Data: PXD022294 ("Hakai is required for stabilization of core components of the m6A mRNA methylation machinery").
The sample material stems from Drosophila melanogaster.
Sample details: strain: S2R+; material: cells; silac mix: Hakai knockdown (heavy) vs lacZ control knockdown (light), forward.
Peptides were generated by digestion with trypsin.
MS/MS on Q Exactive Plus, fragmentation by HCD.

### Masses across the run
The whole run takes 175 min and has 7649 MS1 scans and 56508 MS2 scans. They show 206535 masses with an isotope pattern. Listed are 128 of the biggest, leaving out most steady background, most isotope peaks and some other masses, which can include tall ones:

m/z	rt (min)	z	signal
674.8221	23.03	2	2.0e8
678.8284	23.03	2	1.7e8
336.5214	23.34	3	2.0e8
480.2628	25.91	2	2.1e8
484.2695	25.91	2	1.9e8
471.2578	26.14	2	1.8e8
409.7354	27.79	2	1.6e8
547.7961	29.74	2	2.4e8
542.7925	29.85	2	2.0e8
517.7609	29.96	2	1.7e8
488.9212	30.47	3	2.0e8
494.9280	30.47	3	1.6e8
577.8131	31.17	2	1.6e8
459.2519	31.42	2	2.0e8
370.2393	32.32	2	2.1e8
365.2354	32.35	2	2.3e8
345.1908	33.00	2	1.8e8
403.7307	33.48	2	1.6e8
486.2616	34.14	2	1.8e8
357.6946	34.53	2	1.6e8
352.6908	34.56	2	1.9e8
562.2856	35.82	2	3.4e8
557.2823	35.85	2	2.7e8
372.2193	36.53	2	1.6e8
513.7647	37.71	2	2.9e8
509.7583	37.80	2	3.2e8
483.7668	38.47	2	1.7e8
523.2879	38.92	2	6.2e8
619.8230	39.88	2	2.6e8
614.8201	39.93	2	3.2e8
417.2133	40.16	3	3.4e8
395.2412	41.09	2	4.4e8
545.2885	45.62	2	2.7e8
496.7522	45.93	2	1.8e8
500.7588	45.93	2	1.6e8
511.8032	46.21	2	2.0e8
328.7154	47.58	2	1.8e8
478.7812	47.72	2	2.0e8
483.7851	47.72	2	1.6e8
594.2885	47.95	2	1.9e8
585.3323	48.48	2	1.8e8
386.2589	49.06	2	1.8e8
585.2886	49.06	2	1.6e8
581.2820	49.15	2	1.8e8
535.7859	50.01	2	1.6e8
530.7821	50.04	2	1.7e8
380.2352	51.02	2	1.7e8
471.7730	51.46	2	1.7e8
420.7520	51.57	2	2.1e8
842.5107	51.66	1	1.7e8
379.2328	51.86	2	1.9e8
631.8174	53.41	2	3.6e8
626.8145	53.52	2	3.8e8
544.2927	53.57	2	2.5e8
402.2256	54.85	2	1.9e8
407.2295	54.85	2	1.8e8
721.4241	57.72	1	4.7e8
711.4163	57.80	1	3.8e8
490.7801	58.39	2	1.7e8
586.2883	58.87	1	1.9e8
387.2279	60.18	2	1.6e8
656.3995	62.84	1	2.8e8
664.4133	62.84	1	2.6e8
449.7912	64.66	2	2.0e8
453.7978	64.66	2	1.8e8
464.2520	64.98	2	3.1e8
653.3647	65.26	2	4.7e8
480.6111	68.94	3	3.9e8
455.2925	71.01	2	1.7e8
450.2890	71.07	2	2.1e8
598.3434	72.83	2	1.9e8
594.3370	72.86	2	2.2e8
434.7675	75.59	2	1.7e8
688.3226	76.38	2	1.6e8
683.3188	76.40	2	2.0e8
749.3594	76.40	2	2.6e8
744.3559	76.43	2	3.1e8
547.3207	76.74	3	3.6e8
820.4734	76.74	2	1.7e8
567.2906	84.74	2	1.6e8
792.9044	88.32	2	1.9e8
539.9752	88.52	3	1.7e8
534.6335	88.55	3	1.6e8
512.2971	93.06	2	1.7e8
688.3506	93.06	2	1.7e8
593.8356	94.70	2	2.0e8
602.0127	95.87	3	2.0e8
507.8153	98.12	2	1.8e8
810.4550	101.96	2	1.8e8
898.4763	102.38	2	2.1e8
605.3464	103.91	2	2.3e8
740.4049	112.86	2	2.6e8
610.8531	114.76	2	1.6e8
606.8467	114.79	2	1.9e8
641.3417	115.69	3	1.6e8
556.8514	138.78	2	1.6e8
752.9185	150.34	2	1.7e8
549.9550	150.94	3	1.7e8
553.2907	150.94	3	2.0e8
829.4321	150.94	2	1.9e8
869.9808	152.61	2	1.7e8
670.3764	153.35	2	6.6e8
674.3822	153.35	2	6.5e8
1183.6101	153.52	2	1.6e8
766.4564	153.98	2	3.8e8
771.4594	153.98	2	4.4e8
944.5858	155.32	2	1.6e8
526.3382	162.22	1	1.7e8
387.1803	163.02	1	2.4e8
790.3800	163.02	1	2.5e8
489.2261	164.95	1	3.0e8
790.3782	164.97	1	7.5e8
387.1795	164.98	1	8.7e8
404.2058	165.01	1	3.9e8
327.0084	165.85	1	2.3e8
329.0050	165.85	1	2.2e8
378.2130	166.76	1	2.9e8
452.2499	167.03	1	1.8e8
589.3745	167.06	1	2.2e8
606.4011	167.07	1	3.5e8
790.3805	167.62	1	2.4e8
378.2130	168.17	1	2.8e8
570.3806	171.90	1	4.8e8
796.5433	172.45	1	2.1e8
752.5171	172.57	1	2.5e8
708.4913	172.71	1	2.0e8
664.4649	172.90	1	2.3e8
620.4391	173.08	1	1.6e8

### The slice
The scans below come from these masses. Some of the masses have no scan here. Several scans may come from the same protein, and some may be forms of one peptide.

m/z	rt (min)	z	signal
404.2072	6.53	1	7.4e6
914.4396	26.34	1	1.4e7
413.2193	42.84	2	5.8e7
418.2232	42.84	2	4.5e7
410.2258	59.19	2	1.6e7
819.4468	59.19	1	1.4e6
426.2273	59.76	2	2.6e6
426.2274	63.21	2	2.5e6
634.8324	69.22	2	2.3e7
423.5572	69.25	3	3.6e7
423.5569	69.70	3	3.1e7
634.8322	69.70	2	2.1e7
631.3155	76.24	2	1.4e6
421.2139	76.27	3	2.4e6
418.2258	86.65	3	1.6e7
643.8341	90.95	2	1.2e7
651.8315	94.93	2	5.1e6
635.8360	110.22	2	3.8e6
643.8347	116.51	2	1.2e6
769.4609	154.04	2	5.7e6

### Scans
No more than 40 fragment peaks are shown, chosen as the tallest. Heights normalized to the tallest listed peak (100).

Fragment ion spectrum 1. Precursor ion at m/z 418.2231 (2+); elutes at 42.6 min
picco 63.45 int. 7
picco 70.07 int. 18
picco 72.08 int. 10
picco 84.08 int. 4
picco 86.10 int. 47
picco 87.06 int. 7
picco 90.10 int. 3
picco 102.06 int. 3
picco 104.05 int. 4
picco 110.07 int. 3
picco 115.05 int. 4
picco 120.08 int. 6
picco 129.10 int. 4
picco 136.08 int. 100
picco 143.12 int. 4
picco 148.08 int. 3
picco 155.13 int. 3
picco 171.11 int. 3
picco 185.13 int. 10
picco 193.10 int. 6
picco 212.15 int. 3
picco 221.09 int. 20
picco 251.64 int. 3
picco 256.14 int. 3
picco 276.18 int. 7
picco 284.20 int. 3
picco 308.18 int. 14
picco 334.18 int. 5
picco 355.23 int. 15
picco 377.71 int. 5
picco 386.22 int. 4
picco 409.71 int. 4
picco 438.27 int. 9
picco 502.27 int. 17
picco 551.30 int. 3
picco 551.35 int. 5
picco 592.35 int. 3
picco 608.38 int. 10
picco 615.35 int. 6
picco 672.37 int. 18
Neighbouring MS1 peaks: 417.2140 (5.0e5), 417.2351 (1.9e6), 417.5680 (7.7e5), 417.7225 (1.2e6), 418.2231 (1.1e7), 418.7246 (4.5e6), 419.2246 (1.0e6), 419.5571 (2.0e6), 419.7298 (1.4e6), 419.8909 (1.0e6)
Interpreted peaks: 72.08 [imm(V)], 86.10 [imm(L/I)], 104.05 [imm(M)], 136.08 [imm(Y)], 143.12 [internal-GL-CO], 171.11 [internal-GL], 185.13 [y1], 193.10 [a2], 221.09 [b2], 251.64 [y4^2], 276.18 [y5-CH4SO^2], 284.20 [y2], 308.18 [y5^2], 334.18 [b3], 355.23 [y3], 386.22 [precursor-CH4SO^2], 409.71 [precursor-NH3^2], 438.27 [y4-CH4SO], 502.27 [y4], 551.35 [y5-CH4SO], 608.38 [y6-CH4SO], 615.35 [y5], 672.37 [y6]
ID: YGLM[Oxidation]AVR[Label:13C(6)15N(4)]
Match probability: 99%

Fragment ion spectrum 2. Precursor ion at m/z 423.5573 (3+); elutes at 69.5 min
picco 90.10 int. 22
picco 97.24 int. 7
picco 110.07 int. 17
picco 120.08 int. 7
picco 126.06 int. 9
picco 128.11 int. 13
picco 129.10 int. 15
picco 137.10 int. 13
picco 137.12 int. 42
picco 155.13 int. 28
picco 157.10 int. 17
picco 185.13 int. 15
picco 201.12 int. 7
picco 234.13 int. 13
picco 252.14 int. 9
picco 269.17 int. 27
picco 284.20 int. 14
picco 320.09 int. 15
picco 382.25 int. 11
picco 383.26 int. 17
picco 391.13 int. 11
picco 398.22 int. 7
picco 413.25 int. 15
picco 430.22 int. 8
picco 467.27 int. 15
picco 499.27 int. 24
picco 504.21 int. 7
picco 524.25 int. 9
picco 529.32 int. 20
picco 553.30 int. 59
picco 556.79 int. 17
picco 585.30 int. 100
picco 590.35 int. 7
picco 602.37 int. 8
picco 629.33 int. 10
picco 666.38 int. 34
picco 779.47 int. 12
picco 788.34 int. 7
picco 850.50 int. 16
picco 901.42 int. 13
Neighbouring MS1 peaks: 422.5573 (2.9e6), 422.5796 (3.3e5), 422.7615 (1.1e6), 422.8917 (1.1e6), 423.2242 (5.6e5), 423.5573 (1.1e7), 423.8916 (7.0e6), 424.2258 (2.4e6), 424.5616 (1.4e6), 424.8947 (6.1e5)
Interpreted peaks: 110.07 [imm(H)], 120.08 [imm(F)], 129.10 [a2], 137.12 [y1-H2O], 155.13 [y1], 157.10 [b2], 185.13 [internal-AL], 252.14 [y2-NH3], 269.17 [y2], 320.09 [internal-GDM[Oxidation]], 382.25 [y3], 391.13 [internal-GDM[Oxidation]A], 398.22 [internal-LHF], 467.27 [y8-CH4SO^2], 499.27 [y8^2], 529.32 [y4], 553.30 [y10-CH4SO^2], 556.79 [y9^2], 585.30 [y10^2], 666.38 [y5], 779.47 [y6], 850.50 [y7]
ID: VGDM[Oxidation]ALHFLNK[Label:13C(6)15N(2)]
Match probability: 99%

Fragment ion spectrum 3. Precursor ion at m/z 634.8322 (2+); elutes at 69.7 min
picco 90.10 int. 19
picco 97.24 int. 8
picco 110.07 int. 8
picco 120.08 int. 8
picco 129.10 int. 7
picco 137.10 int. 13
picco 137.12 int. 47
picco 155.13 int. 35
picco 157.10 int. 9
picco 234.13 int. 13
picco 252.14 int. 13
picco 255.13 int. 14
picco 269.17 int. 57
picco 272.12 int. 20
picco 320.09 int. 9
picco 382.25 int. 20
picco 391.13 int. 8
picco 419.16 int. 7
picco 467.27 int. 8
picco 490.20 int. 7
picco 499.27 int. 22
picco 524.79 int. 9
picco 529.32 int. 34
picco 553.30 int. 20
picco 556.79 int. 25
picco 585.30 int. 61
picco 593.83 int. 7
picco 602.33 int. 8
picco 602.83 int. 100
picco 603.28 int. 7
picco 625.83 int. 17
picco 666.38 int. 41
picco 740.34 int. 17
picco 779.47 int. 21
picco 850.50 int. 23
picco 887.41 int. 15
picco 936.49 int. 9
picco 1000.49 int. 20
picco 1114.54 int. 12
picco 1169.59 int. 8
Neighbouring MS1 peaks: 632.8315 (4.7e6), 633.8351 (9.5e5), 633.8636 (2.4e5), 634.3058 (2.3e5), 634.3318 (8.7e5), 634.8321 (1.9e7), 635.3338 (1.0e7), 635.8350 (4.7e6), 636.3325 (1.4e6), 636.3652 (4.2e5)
The same neutral mass as scan 2, at another charge and at about the same time. Shared peaks include that scan's y3, y4, y5, y6, y7, y8^2, y9^2 and y10^2.
Interpreted peaks: 110.07 [imm(H)], 120.08 [imm(F)], 129.10 [a2], 137.12 [y1-H2O], 155.13 [y1], 157.10 [b2], 252.14 [y2-NH3], 269.17 [y2], 272.12 [b3], 320.09 [internal-GDM[Oxidation]], 382.25 [y3], 391.13 [internal-GDM[Oxidation]A], 419.16 [b4], 467.27 [y8-CH4SO^2], 490.20 [b5], 499.27 [y8^2], 524.79 [y9-CH4SO^2], 529.32 [y4], 553.30 [y10-CH4SO^2], 556.79 [y9^2], 585.30 [y10^2], 602.83 [precursor-CH4SO^2], 603.28 [b6], 625.83 [precursor-H2O^2], 666.38 [y5], 740.34 [b7], 779.47 [y6], 850.50 [y7], 887.41 [b8], 936.49 [b9-CH4SO], 1000.49 [b9], 1114.54 [b10], 1169.59 [y10]
ID: VGDM[Oxidation]ALHFLNK[Label:13C(6)15N(2)]
Match probability: 99%

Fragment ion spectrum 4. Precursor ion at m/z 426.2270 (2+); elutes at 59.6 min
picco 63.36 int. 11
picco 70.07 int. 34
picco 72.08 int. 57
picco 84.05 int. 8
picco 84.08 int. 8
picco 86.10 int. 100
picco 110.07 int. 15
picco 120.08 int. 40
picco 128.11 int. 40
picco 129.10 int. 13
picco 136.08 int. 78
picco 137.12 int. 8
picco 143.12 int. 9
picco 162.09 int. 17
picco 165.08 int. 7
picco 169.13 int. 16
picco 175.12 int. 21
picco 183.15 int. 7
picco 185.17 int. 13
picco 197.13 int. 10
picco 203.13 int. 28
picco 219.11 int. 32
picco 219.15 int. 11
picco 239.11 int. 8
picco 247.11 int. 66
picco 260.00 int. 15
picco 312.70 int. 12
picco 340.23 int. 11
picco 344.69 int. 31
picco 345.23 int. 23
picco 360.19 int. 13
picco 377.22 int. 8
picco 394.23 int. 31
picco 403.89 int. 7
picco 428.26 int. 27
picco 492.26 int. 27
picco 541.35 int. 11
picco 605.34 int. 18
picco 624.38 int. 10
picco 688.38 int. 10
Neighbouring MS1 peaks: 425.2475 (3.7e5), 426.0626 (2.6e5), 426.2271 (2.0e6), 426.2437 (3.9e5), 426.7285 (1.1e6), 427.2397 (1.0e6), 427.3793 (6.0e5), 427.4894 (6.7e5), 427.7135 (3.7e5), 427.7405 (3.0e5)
Interpreted peaks: no ion series assigned
ID: unknown

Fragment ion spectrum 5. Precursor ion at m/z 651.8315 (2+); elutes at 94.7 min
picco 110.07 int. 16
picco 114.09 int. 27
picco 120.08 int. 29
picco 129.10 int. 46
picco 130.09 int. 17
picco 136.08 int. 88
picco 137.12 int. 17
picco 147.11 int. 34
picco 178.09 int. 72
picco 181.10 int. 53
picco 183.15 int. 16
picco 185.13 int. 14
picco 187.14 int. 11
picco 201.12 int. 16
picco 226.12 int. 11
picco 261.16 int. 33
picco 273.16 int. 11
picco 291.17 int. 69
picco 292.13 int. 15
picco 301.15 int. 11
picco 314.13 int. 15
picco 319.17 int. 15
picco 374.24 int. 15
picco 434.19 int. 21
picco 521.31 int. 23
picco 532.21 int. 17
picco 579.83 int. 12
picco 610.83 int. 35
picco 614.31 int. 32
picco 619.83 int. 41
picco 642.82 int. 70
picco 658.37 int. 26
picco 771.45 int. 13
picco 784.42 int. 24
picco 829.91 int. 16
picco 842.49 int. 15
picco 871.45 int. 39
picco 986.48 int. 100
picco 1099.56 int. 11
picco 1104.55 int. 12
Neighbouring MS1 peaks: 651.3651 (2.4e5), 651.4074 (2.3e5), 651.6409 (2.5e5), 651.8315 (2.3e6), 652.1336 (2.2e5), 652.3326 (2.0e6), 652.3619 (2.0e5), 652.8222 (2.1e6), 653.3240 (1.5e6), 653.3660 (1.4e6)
Interpreted peaks: 110.07 [imm(H)], 114.09 [a1], 120.08 [imm(F)], 129.10 [y1-H2O], 130.09 [y1-NH3], 147.11 [y1], 181.10 [b2-H2O], 261.16 [y2], 314.13 [b3], 374.24 [y3], 521.31 [y4], 532.21 [b5], 619.83 [precursor-CH4SO^2], 642.82 [precursor-H2O^2], 658.37 [y5], 771.45 [y6], 842.49 [y7], 1104.55 [y9]
ID: [Acetyl]-VGDM[Oxidation]ALHFLNK
Match probability: 85%

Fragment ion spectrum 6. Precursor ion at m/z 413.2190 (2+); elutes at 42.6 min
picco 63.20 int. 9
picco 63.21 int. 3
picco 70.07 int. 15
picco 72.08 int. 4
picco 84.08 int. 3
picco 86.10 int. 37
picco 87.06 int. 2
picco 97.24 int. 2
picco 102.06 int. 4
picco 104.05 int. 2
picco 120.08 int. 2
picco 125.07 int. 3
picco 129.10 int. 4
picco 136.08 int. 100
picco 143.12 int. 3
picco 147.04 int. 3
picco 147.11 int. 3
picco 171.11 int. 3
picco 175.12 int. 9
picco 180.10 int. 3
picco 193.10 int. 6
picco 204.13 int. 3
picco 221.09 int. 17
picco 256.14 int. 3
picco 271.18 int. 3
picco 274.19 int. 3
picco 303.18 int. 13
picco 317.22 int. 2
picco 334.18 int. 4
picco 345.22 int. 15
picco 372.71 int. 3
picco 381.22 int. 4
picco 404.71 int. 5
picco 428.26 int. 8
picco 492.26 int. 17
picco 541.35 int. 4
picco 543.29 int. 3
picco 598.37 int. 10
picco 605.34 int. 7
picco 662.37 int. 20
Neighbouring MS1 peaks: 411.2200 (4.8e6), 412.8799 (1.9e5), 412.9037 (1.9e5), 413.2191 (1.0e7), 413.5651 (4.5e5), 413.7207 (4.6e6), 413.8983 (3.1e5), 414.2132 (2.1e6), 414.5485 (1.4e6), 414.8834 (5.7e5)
Compared with scan 1, this peptide measures about 10.01 Da lighter. Shared peaks include that scan's b2 and b3. Shifted by that mass: scan 1's y1 to 175.12, y2 to 274.19, y3 to 345.22, y4 to 492.26, y5 to 605.34.
Interpreted peaks: 72.08 [imm(V)], 86.10 [imm(L/I)], 104.05 [imm(M)], 136.08 [imm(Y)], 143.12 [internal-GL-CO], 171.11 [internal-GL], 175.12 [y1], 193.10 [a2], 221.09 [b2], 271.18 [y5-CH4SO^2], 274.19 [y2], 303.18 [y5^2], 334.18 [b3], 345.22 [y3], 381.22 [precursor-CH4SO^2], 404.71 [precursor-NH3^2], 428.26 [y4-CH4SO], 492.26 [y4], 541.35 [y5-CH4SO], 598.37 [y6-CH4SO], 605.34 [y5], 662.37 [y6]
ID: YGLM[Oxidation]AVR
Match probability: 99%

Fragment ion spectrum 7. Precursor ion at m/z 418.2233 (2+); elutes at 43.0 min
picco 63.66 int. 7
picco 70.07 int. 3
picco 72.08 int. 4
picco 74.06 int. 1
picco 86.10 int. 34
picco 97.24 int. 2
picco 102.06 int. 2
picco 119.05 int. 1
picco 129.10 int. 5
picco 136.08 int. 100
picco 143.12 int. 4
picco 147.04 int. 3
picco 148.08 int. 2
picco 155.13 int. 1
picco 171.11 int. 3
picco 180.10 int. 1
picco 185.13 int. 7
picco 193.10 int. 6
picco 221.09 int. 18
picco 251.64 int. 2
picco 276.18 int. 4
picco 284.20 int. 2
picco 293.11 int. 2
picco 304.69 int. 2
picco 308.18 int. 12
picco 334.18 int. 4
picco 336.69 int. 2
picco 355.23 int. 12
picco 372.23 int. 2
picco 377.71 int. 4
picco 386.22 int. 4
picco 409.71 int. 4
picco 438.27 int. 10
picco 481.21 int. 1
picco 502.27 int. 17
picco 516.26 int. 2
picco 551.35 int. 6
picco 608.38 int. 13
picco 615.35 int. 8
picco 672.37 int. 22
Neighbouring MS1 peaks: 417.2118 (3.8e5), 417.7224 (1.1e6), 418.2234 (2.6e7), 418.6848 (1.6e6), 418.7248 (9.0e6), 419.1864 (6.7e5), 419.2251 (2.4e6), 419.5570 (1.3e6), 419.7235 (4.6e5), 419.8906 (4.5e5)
The same precursor as scan 1 and at about the same time. Recurring here: scan 1's y1, y2, y3, y4, y4^2, y5, y5^2 and y6.
Interpreted peaks: 72.08 [imm(V)], 86.10 [imm(L/I)], 136.08 [imm(Y)], 143.12 [internal-GL-CO], 171.11 [internal-GL], 185.13 [y1], 193.10 [a2], 221.09 [b2], 251.64 [y4^2], 276.18 [y5-CH4SO^2], 284.20 [y2], 304.69 [y6-CH4SO^2], 308.18 [y5^2], 334.18 [b3], 336.69 [y6^2], 355.23 [y3], 386.22 [precursor-CH4SO^2], 409.71 [precursor-NH3^2], 438.27 [y4-CH4SO], 481.21 [b4], 502.27 [y4], 551.35 [y5-CH4SO], 608.38 [y6-CH4SO], 615.35 [y5], 672.37 [y6]
ID: YGLM[Oxidation]AVR[Label:13C(6)15N(4)]
Match probability: 99%

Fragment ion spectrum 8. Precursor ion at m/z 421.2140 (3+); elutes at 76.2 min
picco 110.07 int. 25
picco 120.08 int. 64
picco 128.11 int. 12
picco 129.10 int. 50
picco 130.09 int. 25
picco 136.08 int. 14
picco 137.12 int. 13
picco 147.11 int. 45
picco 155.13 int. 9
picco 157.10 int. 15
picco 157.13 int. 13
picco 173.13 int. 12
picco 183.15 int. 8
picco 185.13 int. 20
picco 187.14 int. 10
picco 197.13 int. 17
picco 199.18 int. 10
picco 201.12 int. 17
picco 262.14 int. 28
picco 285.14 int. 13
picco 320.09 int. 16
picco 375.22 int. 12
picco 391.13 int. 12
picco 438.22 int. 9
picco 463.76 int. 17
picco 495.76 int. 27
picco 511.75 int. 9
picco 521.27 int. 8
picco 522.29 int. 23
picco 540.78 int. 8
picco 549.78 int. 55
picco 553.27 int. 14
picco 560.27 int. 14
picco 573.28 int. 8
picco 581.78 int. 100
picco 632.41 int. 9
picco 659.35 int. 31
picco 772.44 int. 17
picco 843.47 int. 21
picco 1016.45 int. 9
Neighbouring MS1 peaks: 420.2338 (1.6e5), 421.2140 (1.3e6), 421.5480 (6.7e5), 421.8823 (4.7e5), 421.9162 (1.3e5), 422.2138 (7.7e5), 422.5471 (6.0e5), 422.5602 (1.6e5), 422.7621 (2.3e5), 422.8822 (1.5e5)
Against scan 3, this peptide measures about 7.03 Da lighter. The peaks in common include that scan's b2. Moved by the same mass: scan 3's y2 to 262.14, y3 to 375.22, y4 to 522.29, y5 to 659.35, y6 to 772.44.
Interpreted peaks: 110.07 [imm(H)], 120.08 [imm(F)], 129.10 [a2], 130.09 [y1-NH3], 147.11 [y1], 157.10 [b2], 157.13 [internal-AL-CO], 185.13 [internal-AL], 262.14 [y2], 285.14 [internal-HF], 320.09 [internal-GDM[Oxidation]], 375.22 [y3], 391.13 [internal-GDM[Oxidation]A], 463.76 [y8-CH4SO^2], 495.76 [y8^2], 521.27 [y9-CH4SO^2], 522.29 [y4], 549.78 [y10-CH4SO^2], 553.27 [y9^2], 581.78 [y10^2], 659.35 [y5], 772.44 [y6], 843.47 [y7]
ID: VGDM[Oxidation]ALHFLN[Deamidated]K
Match probability: 99%

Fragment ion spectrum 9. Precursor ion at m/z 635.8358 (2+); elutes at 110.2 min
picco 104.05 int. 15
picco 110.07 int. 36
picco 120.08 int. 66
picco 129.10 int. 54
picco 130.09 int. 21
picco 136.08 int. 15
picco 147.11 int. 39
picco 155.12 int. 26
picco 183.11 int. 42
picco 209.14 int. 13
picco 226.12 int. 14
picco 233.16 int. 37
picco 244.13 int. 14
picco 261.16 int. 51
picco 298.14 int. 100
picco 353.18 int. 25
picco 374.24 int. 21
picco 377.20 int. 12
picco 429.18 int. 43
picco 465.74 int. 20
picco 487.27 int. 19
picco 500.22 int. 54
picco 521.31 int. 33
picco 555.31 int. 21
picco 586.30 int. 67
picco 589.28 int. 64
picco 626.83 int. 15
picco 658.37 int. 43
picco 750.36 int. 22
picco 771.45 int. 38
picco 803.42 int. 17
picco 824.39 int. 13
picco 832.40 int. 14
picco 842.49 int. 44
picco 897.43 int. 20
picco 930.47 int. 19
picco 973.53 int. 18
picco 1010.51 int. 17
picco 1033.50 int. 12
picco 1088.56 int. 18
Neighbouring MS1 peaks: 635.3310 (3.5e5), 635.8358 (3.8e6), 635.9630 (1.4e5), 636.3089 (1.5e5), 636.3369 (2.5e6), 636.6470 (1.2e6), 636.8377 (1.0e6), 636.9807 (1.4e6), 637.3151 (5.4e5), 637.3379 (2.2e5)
Against scan 5, this peptide measures about 31.99 Da lighter. Shared peaks include scan 5's y1, y2, y3, y4, y5, y6 and y7. Moved by the same mass: that scan's b5 to 500.22.
Interpreted peaks: 104.05 [imm(M)], 110.07 [imm(H)], 120.08 [imm(F)], 129.10 [y1-H2O], 130.09 [y1-NH3], 147.11 [y1], 155.12 [a2], 183.11 [b2], 244.13 [y2-NH3], 261.16 [y2], 298.14 [b3], 374.24 [y3], 429.18 [b4], 487.27 [y8^2], 500.22 [b5], 521.31 [y4], 626.83 [precursor-H2O^2], 658.37 [y5], 750.36 [b7], 771.45 [y6], 842.49 [y7], 897.43 [b8], 973.53 [y8], 1010.51 [b9], 1088.56 [y9]
ID: [Delta:H(2)C(2)]-VGDMALHFLNK
Match probability: 75%

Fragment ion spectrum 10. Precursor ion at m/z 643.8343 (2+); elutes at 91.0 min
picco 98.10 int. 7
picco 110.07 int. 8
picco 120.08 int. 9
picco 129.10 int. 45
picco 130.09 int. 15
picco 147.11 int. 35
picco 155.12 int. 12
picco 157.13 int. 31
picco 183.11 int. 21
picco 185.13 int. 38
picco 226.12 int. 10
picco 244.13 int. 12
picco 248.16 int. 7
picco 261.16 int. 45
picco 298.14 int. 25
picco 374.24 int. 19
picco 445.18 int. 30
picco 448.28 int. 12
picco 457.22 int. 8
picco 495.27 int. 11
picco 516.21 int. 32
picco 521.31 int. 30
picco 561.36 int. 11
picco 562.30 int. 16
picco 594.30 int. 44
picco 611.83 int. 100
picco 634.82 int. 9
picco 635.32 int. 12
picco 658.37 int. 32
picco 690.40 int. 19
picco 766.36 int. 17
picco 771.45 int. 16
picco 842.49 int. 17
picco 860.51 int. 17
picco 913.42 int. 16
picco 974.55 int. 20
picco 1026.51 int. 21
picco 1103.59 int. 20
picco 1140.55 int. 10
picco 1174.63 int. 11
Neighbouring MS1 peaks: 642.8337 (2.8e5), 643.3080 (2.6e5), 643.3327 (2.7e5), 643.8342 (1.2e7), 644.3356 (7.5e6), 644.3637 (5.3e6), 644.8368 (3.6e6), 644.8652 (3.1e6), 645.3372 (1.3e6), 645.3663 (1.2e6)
Compared with scan 5, this peptide measures about 15.99 Da lighter. Shared peaks include that scan's y1, y2, y3, y4, y5, y6 and y7. Shifted by that mass: scan 5's b3 to 298.14, b5 to 516.21.
Interpreted peaks: 98.10 [a1], 110.07 [imm(H)], 120.08 [imm(F)], 129.10 [y1-H2O], 130.09 [y1-NH3], 147.11 [y1], 155.12 [a2], 157.13 [internal-AL-CO], 183.11 [b2], 185.13 [internal-AL], 244.13 [y2-NH3], 261.16 [y2], 298.14 [b3], 374.24 [y3], 445.18 [b4], 457.22 [b8^2], 495.27 [y8^2], 516.21 [b5], 521.31 [y4], 611.83 [precursor-CH4SO^2], 634.82 [precursor-H2O^2], 635.32 [precursor-NH3^2], 658.37 [y5], 766.36 [b7], 771.45 [y6], 842.49 [y7], 913.42 [b8], 1026.51 [b9], 1140.55 [b10]
ID: [Delta:H(2)C(2)]-VGDM[Oxidation]ALHFLNK
Match probability: 55%

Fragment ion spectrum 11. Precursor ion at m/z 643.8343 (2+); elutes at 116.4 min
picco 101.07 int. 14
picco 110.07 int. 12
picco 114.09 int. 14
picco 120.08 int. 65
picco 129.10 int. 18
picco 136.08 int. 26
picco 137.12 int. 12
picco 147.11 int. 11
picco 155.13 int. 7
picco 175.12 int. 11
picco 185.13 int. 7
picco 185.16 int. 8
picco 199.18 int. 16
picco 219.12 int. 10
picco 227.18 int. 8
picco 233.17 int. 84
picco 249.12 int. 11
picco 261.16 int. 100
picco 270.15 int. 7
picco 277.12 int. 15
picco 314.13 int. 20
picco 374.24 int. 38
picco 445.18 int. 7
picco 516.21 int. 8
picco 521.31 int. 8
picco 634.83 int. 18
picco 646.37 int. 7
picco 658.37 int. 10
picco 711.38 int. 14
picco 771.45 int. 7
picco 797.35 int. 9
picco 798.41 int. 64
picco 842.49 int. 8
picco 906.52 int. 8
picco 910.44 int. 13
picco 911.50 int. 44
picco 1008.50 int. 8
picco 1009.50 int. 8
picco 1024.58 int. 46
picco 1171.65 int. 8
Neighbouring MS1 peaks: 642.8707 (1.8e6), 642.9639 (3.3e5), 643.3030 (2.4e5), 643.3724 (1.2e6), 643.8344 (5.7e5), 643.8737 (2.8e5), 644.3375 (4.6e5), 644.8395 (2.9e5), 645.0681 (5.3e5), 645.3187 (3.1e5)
Against scan 5, this peptide measures about 15.99 Da lighter. Recurring here: that scan's b3, y1, y3, y4, y5, y6 and y7. Moved by the same mass: that scan's b5 to 516.21.
Interpreted peaks: 110.07 [imm(H)], 114.09 [a1], 120.08 [imm(F)], 129.10 [y1-H2O], 147.11 [y1], 185.13 [internal-AL], 233.17 [internal-FL-CO], 261.16 [internal-FL], 314.13 [b3], 374.24 [y3], 445.18 [b4], 516.21 [b5], 521.31 [y4], 634.83 [precursor-H2O^2], 658.37 [y5], 771.45 [y6], 842.49 [y7], 1008.50 [b9-H2O], 1009.50 [b9-H2O iso1]
ID: [Acetyl]-VGDMALHFLNK
Match probability: 85%

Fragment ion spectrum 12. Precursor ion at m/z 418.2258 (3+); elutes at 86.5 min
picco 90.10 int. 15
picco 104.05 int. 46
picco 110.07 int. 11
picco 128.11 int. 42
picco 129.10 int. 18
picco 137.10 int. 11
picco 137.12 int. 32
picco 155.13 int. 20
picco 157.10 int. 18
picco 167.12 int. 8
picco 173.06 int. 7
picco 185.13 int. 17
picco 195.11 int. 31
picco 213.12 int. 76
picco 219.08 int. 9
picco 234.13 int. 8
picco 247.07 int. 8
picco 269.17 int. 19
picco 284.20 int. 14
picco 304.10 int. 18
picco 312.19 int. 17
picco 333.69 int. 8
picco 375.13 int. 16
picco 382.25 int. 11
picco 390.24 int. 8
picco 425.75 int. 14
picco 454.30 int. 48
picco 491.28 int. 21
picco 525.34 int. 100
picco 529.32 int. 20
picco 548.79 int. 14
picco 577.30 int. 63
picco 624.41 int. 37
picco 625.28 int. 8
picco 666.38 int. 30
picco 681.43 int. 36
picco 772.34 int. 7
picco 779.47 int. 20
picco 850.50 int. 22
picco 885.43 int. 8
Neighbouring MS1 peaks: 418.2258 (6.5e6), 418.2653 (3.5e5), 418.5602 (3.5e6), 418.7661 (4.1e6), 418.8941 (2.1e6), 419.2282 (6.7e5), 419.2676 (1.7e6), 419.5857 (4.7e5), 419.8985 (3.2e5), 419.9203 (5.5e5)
Against scan 3, this peptide measures about 15.99 Da lighter. Recurring here: that scan's b2, y1, y2, y3, y4, y5, y6 and y7. Moved by the same mass, divided by the ion's charge: scan 3's y8^2 to 491.28, y9^2 to 548.79, y10^2 to 577.30.
Interpreted peaks: 104.05 [imm(M)], 110.07 [imm(H)], 129.10 [a2], 137.12 [y1-H2O], 155.13 [y1], 157.10 [b2], 269.17 [y2], 304.10 [internal-GDM], 333.69 [y5^2], 375.13 [internal-GDMA], 382.25 [y3], 390.24 [y6^2], 425.75 [y7^2], 491.28 [y8^2], 529.32 [y4], 548.79 [y9^2], 577.30 [y10^2], 666.38 [y5], 779.47 [y6], 850.50 [y7]
ID: VGDMALHFLNK[Label:13C(6)15N(2)]
Match probability: 99%

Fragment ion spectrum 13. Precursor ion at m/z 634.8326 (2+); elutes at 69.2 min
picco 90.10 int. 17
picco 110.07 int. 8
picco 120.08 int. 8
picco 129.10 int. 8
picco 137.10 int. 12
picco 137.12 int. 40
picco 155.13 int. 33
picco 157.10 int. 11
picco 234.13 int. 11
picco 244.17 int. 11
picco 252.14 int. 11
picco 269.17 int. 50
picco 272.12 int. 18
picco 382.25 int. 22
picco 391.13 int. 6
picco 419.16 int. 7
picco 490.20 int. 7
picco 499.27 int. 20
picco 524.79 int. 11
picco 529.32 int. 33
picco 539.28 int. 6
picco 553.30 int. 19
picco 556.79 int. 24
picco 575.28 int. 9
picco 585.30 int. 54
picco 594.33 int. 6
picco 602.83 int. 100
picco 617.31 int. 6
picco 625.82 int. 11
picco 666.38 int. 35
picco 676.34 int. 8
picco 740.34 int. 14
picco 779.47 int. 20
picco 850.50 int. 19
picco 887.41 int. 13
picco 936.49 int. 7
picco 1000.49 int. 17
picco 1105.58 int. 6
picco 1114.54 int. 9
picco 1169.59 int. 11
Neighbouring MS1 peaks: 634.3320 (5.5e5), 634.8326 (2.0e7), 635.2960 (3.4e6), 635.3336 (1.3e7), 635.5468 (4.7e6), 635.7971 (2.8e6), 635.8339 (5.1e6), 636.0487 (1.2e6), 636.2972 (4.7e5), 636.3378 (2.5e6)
The same neutral mass as scan 2, at another charge and at about the same time. Shared peaks include that scan's y3, y4, y5, y6, y7, y8^2, y9^2 and y10^2.
Interpreted peaks: 110.07 [imm(H)], 120.08 [imm(F)], 129.10 [a2], 137.12 [y1-H2O], 155.13 [y1], 157.10 [b2], 252.14 [y2-NH3], 269.17 [y2], 272.12 [b3], 382.25 [y3], 391.13 [internal-GDM[Oxidation]A], 419.16 [b4], 490.20 [b5], 499.27 [y8^2], 524.79 [y9-CH4SO^2], 529.32 [y4], 539.28 [b6-CH4SO], 553.30 [y10-CH4SO^2], 556.79 [y9^2], 585.30 [y10^2], 602.83 [precursor-CH4SO^2], 625.82 [precursor-H2O^2], 666.38 [y5], 676.34 [b7-CH4SO], 740.34 [b7], 779.47 [y6], 850.50 [y7], 887.41 [b8], 936.49 [b9-CH4SO], 1000.49 [b9], 1105.58 [y10-CH4SO], 1114.54 [b10], 1169.59 [y10]
ID: VGDM[Oxidation]ALHFLNK[Label:13C(6)15N(2)]
Match probability: 99%

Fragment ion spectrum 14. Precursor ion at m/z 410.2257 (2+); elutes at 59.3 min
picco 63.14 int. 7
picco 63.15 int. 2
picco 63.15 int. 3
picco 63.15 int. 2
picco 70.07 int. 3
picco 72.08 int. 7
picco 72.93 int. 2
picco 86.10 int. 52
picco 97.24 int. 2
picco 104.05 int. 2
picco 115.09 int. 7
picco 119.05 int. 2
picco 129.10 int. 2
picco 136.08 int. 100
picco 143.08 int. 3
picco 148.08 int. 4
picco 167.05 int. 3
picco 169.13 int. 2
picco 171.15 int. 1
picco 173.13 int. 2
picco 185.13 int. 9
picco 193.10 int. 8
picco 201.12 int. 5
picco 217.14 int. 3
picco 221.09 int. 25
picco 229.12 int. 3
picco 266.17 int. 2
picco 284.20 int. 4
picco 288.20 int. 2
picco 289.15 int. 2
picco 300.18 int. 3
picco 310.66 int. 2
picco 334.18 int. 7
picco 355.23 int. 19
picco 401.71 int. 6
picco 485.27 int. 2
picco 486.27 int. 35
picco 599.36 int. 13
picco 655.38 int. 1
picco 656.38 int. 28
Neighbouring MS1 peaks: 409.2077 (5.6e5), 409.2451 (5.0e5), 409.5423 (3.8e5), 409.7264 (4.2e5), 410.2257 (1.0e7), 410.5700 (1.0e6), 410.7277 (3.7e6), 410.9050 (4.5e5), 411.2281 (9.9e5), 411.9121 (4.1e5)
Compared with scan 1, this peptide measures about 15.99 Da lighter. Recurring here: that scan's b2, b3, y1, y2 and y3. Shifted by that mass, divided by the ion's charge: scan 1's y4 to 486.27, y5 to 599.36, y5^2 to 300.18, y6 to 656.38.
Interpreted peaks: 72.08 [imm(V)], 86.10 [imm(L/I)], 104.05 [imm(M)], 136.08 [imm(Y)], 185.13 [y1], 193.10 [a2], 221.09 [b2], 284.20 [y2], 300.18 [y5^2], 334.18 [b3], 355.23 [y3], 401.71 [precursor-NH3^2], 486.27 [y4], 599.36 [y5], 656.38 [y6]
ID: YGLMAVR[Label:13C(6)15N(4)]
Match probability: 99%

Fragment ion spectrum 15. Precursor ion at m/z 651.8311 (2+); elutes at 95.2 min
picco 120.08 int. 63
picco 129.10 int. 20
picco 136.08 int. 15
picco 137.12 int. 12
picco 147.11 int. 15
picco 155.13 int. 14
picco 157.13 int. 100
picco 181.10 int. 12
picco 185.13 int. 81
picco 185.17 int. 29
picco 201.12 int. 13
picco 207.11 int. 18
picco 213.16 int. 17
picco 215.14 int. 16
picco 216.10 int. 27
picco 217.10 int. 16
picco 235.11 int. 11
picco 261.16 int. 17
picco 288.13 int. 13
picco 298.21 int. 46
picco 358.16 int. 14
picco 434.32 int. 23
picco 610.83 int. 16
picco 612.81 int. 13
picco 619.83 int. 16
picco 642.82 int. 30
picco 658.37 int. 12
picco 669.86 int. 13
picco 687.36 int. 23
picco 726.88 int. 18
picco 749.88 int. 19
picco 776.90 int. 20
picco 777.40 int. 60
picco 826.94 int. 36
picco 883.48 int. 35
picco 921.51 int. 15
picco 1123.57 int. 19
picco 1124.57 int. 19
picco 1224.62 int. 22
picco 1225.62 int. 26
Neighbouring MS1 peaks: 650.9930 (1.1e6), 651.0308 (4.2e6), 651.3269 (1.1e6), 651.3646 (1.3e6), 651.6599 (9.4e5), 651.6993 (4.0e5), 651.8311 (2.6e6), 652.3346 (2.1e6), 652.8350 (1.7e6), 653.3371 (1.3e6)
Interpreted peaks: 120.08 [imm(F)], 129.10 [y1-H2O], 147.11 [y1], 181.10 [b2-H2O], 261.16 [y2], 619.83 [precursor-CH4SO^2], 642.82 [precursor-H2O^2], 658.37 [y5]
ID: [Acetyl]-VGDM[Oxidation]ALHFLNK
Match probability: 35%

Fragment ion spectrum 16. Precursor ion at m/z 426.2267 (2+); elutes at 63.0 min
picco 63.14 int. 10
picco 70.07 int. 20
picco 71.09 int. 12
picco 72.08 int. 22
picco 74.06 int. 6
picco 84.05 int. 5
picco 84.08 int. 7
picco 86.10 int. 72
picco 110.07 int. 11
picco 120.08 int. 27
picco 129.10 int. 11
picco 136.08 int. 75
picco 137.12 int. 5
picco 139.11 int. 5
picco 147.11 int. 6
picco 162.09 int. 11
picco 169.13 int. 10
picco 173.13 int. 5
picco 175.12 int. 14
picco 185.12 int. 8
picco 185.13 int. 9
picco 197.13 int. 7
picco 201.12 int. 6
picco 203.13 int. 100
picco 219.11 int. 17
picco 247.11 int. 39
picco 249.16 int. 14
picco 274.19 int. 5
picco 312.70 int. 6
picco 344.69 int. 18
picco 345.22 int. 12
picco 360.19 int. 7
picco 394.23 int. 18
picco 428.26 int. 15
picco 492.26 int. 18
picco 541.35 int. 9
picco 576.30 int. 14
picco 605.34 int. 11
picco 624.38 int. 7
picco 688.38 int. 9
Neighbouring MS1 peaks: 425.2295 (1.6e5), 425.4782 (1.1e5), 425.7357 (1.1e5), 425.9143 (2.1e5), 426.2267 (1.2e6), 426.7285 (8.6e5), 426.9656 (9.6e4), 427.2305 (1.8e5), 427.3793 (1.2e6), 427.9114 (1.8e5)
Interpreted peaks: no ion series assigned
ID: no reliable match

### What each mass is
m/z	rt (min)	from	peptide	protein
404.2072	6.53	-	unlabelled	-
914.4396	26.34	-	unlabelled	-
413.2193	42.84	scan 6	YGLM[Oxidation]AVR	CCT8
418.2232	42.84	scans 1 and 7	YGLM[Oxidation]AVR[Label:13C(6)15N(4)]	CCT8
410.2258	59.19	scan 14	YGLMAVR[Label:13C(6)15N(4)]	CCT8
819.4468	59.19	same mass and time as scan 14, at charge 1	YGLMAVR[Label:13C(6)15N(4)]	CCT8
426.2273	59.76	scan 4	unlabelled	-
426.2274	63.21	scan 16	unlabelled	-
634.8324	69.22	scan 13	VGDM[Oxidation]ALHFLNK[Label:13C(6)15N(2)]	CCT8
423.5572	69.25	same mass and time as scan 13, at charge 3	VGDM[Oxidation]ALHFLNK[Label:13C(6)15N(2)]	CCT8
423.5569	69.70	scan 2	VGDM[Oxidation]ALHFLNK[Label:13C(6)15N(2)]	CCT8
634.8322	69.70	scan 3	VGDM[Oxidation]ALHFLNK[Label:13C(6)15N(2)]	CCT8
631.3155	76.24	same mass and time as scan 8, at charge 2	VGDM[Oxidation]ALHFLN[Deamidated]K	CCT8
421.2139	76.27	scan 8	VGDM[Oxidation]ALHFLN[Deamidated]K	CCT8
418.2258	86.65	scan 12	VGDMALHFLNK[Label:13C(6)15N(2)]	CCT8
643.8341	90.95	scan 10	[Delta:H(2)C(2)]-VGDM[Oxidation]ALHFLNK (uncertain)	CCT8, if the peptide is right
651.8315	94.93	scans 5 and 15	[Acetyl]-VGDM[Oxidation]ALHFLNK	CCT8
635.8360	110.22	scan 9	[Delta:H(2)C(2)]-VGDMALHFLNK (uncertain)	CCT8, if the peptide is right
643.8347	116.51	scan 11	[Acetyl]-VGDMALHFLNK	CCT8
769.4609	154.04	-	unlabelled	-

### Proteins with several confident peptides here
- Scans 1, 2, 3, 5, 6, 7, 8, 11, 12, 13 and 14: 2 peptides of T-complex protein 1 subunit theta (CCT8, Q7K3J0). These scans cover residues 297-314 of its 546 residues. Scans 9, 10 and 15 may belong here too.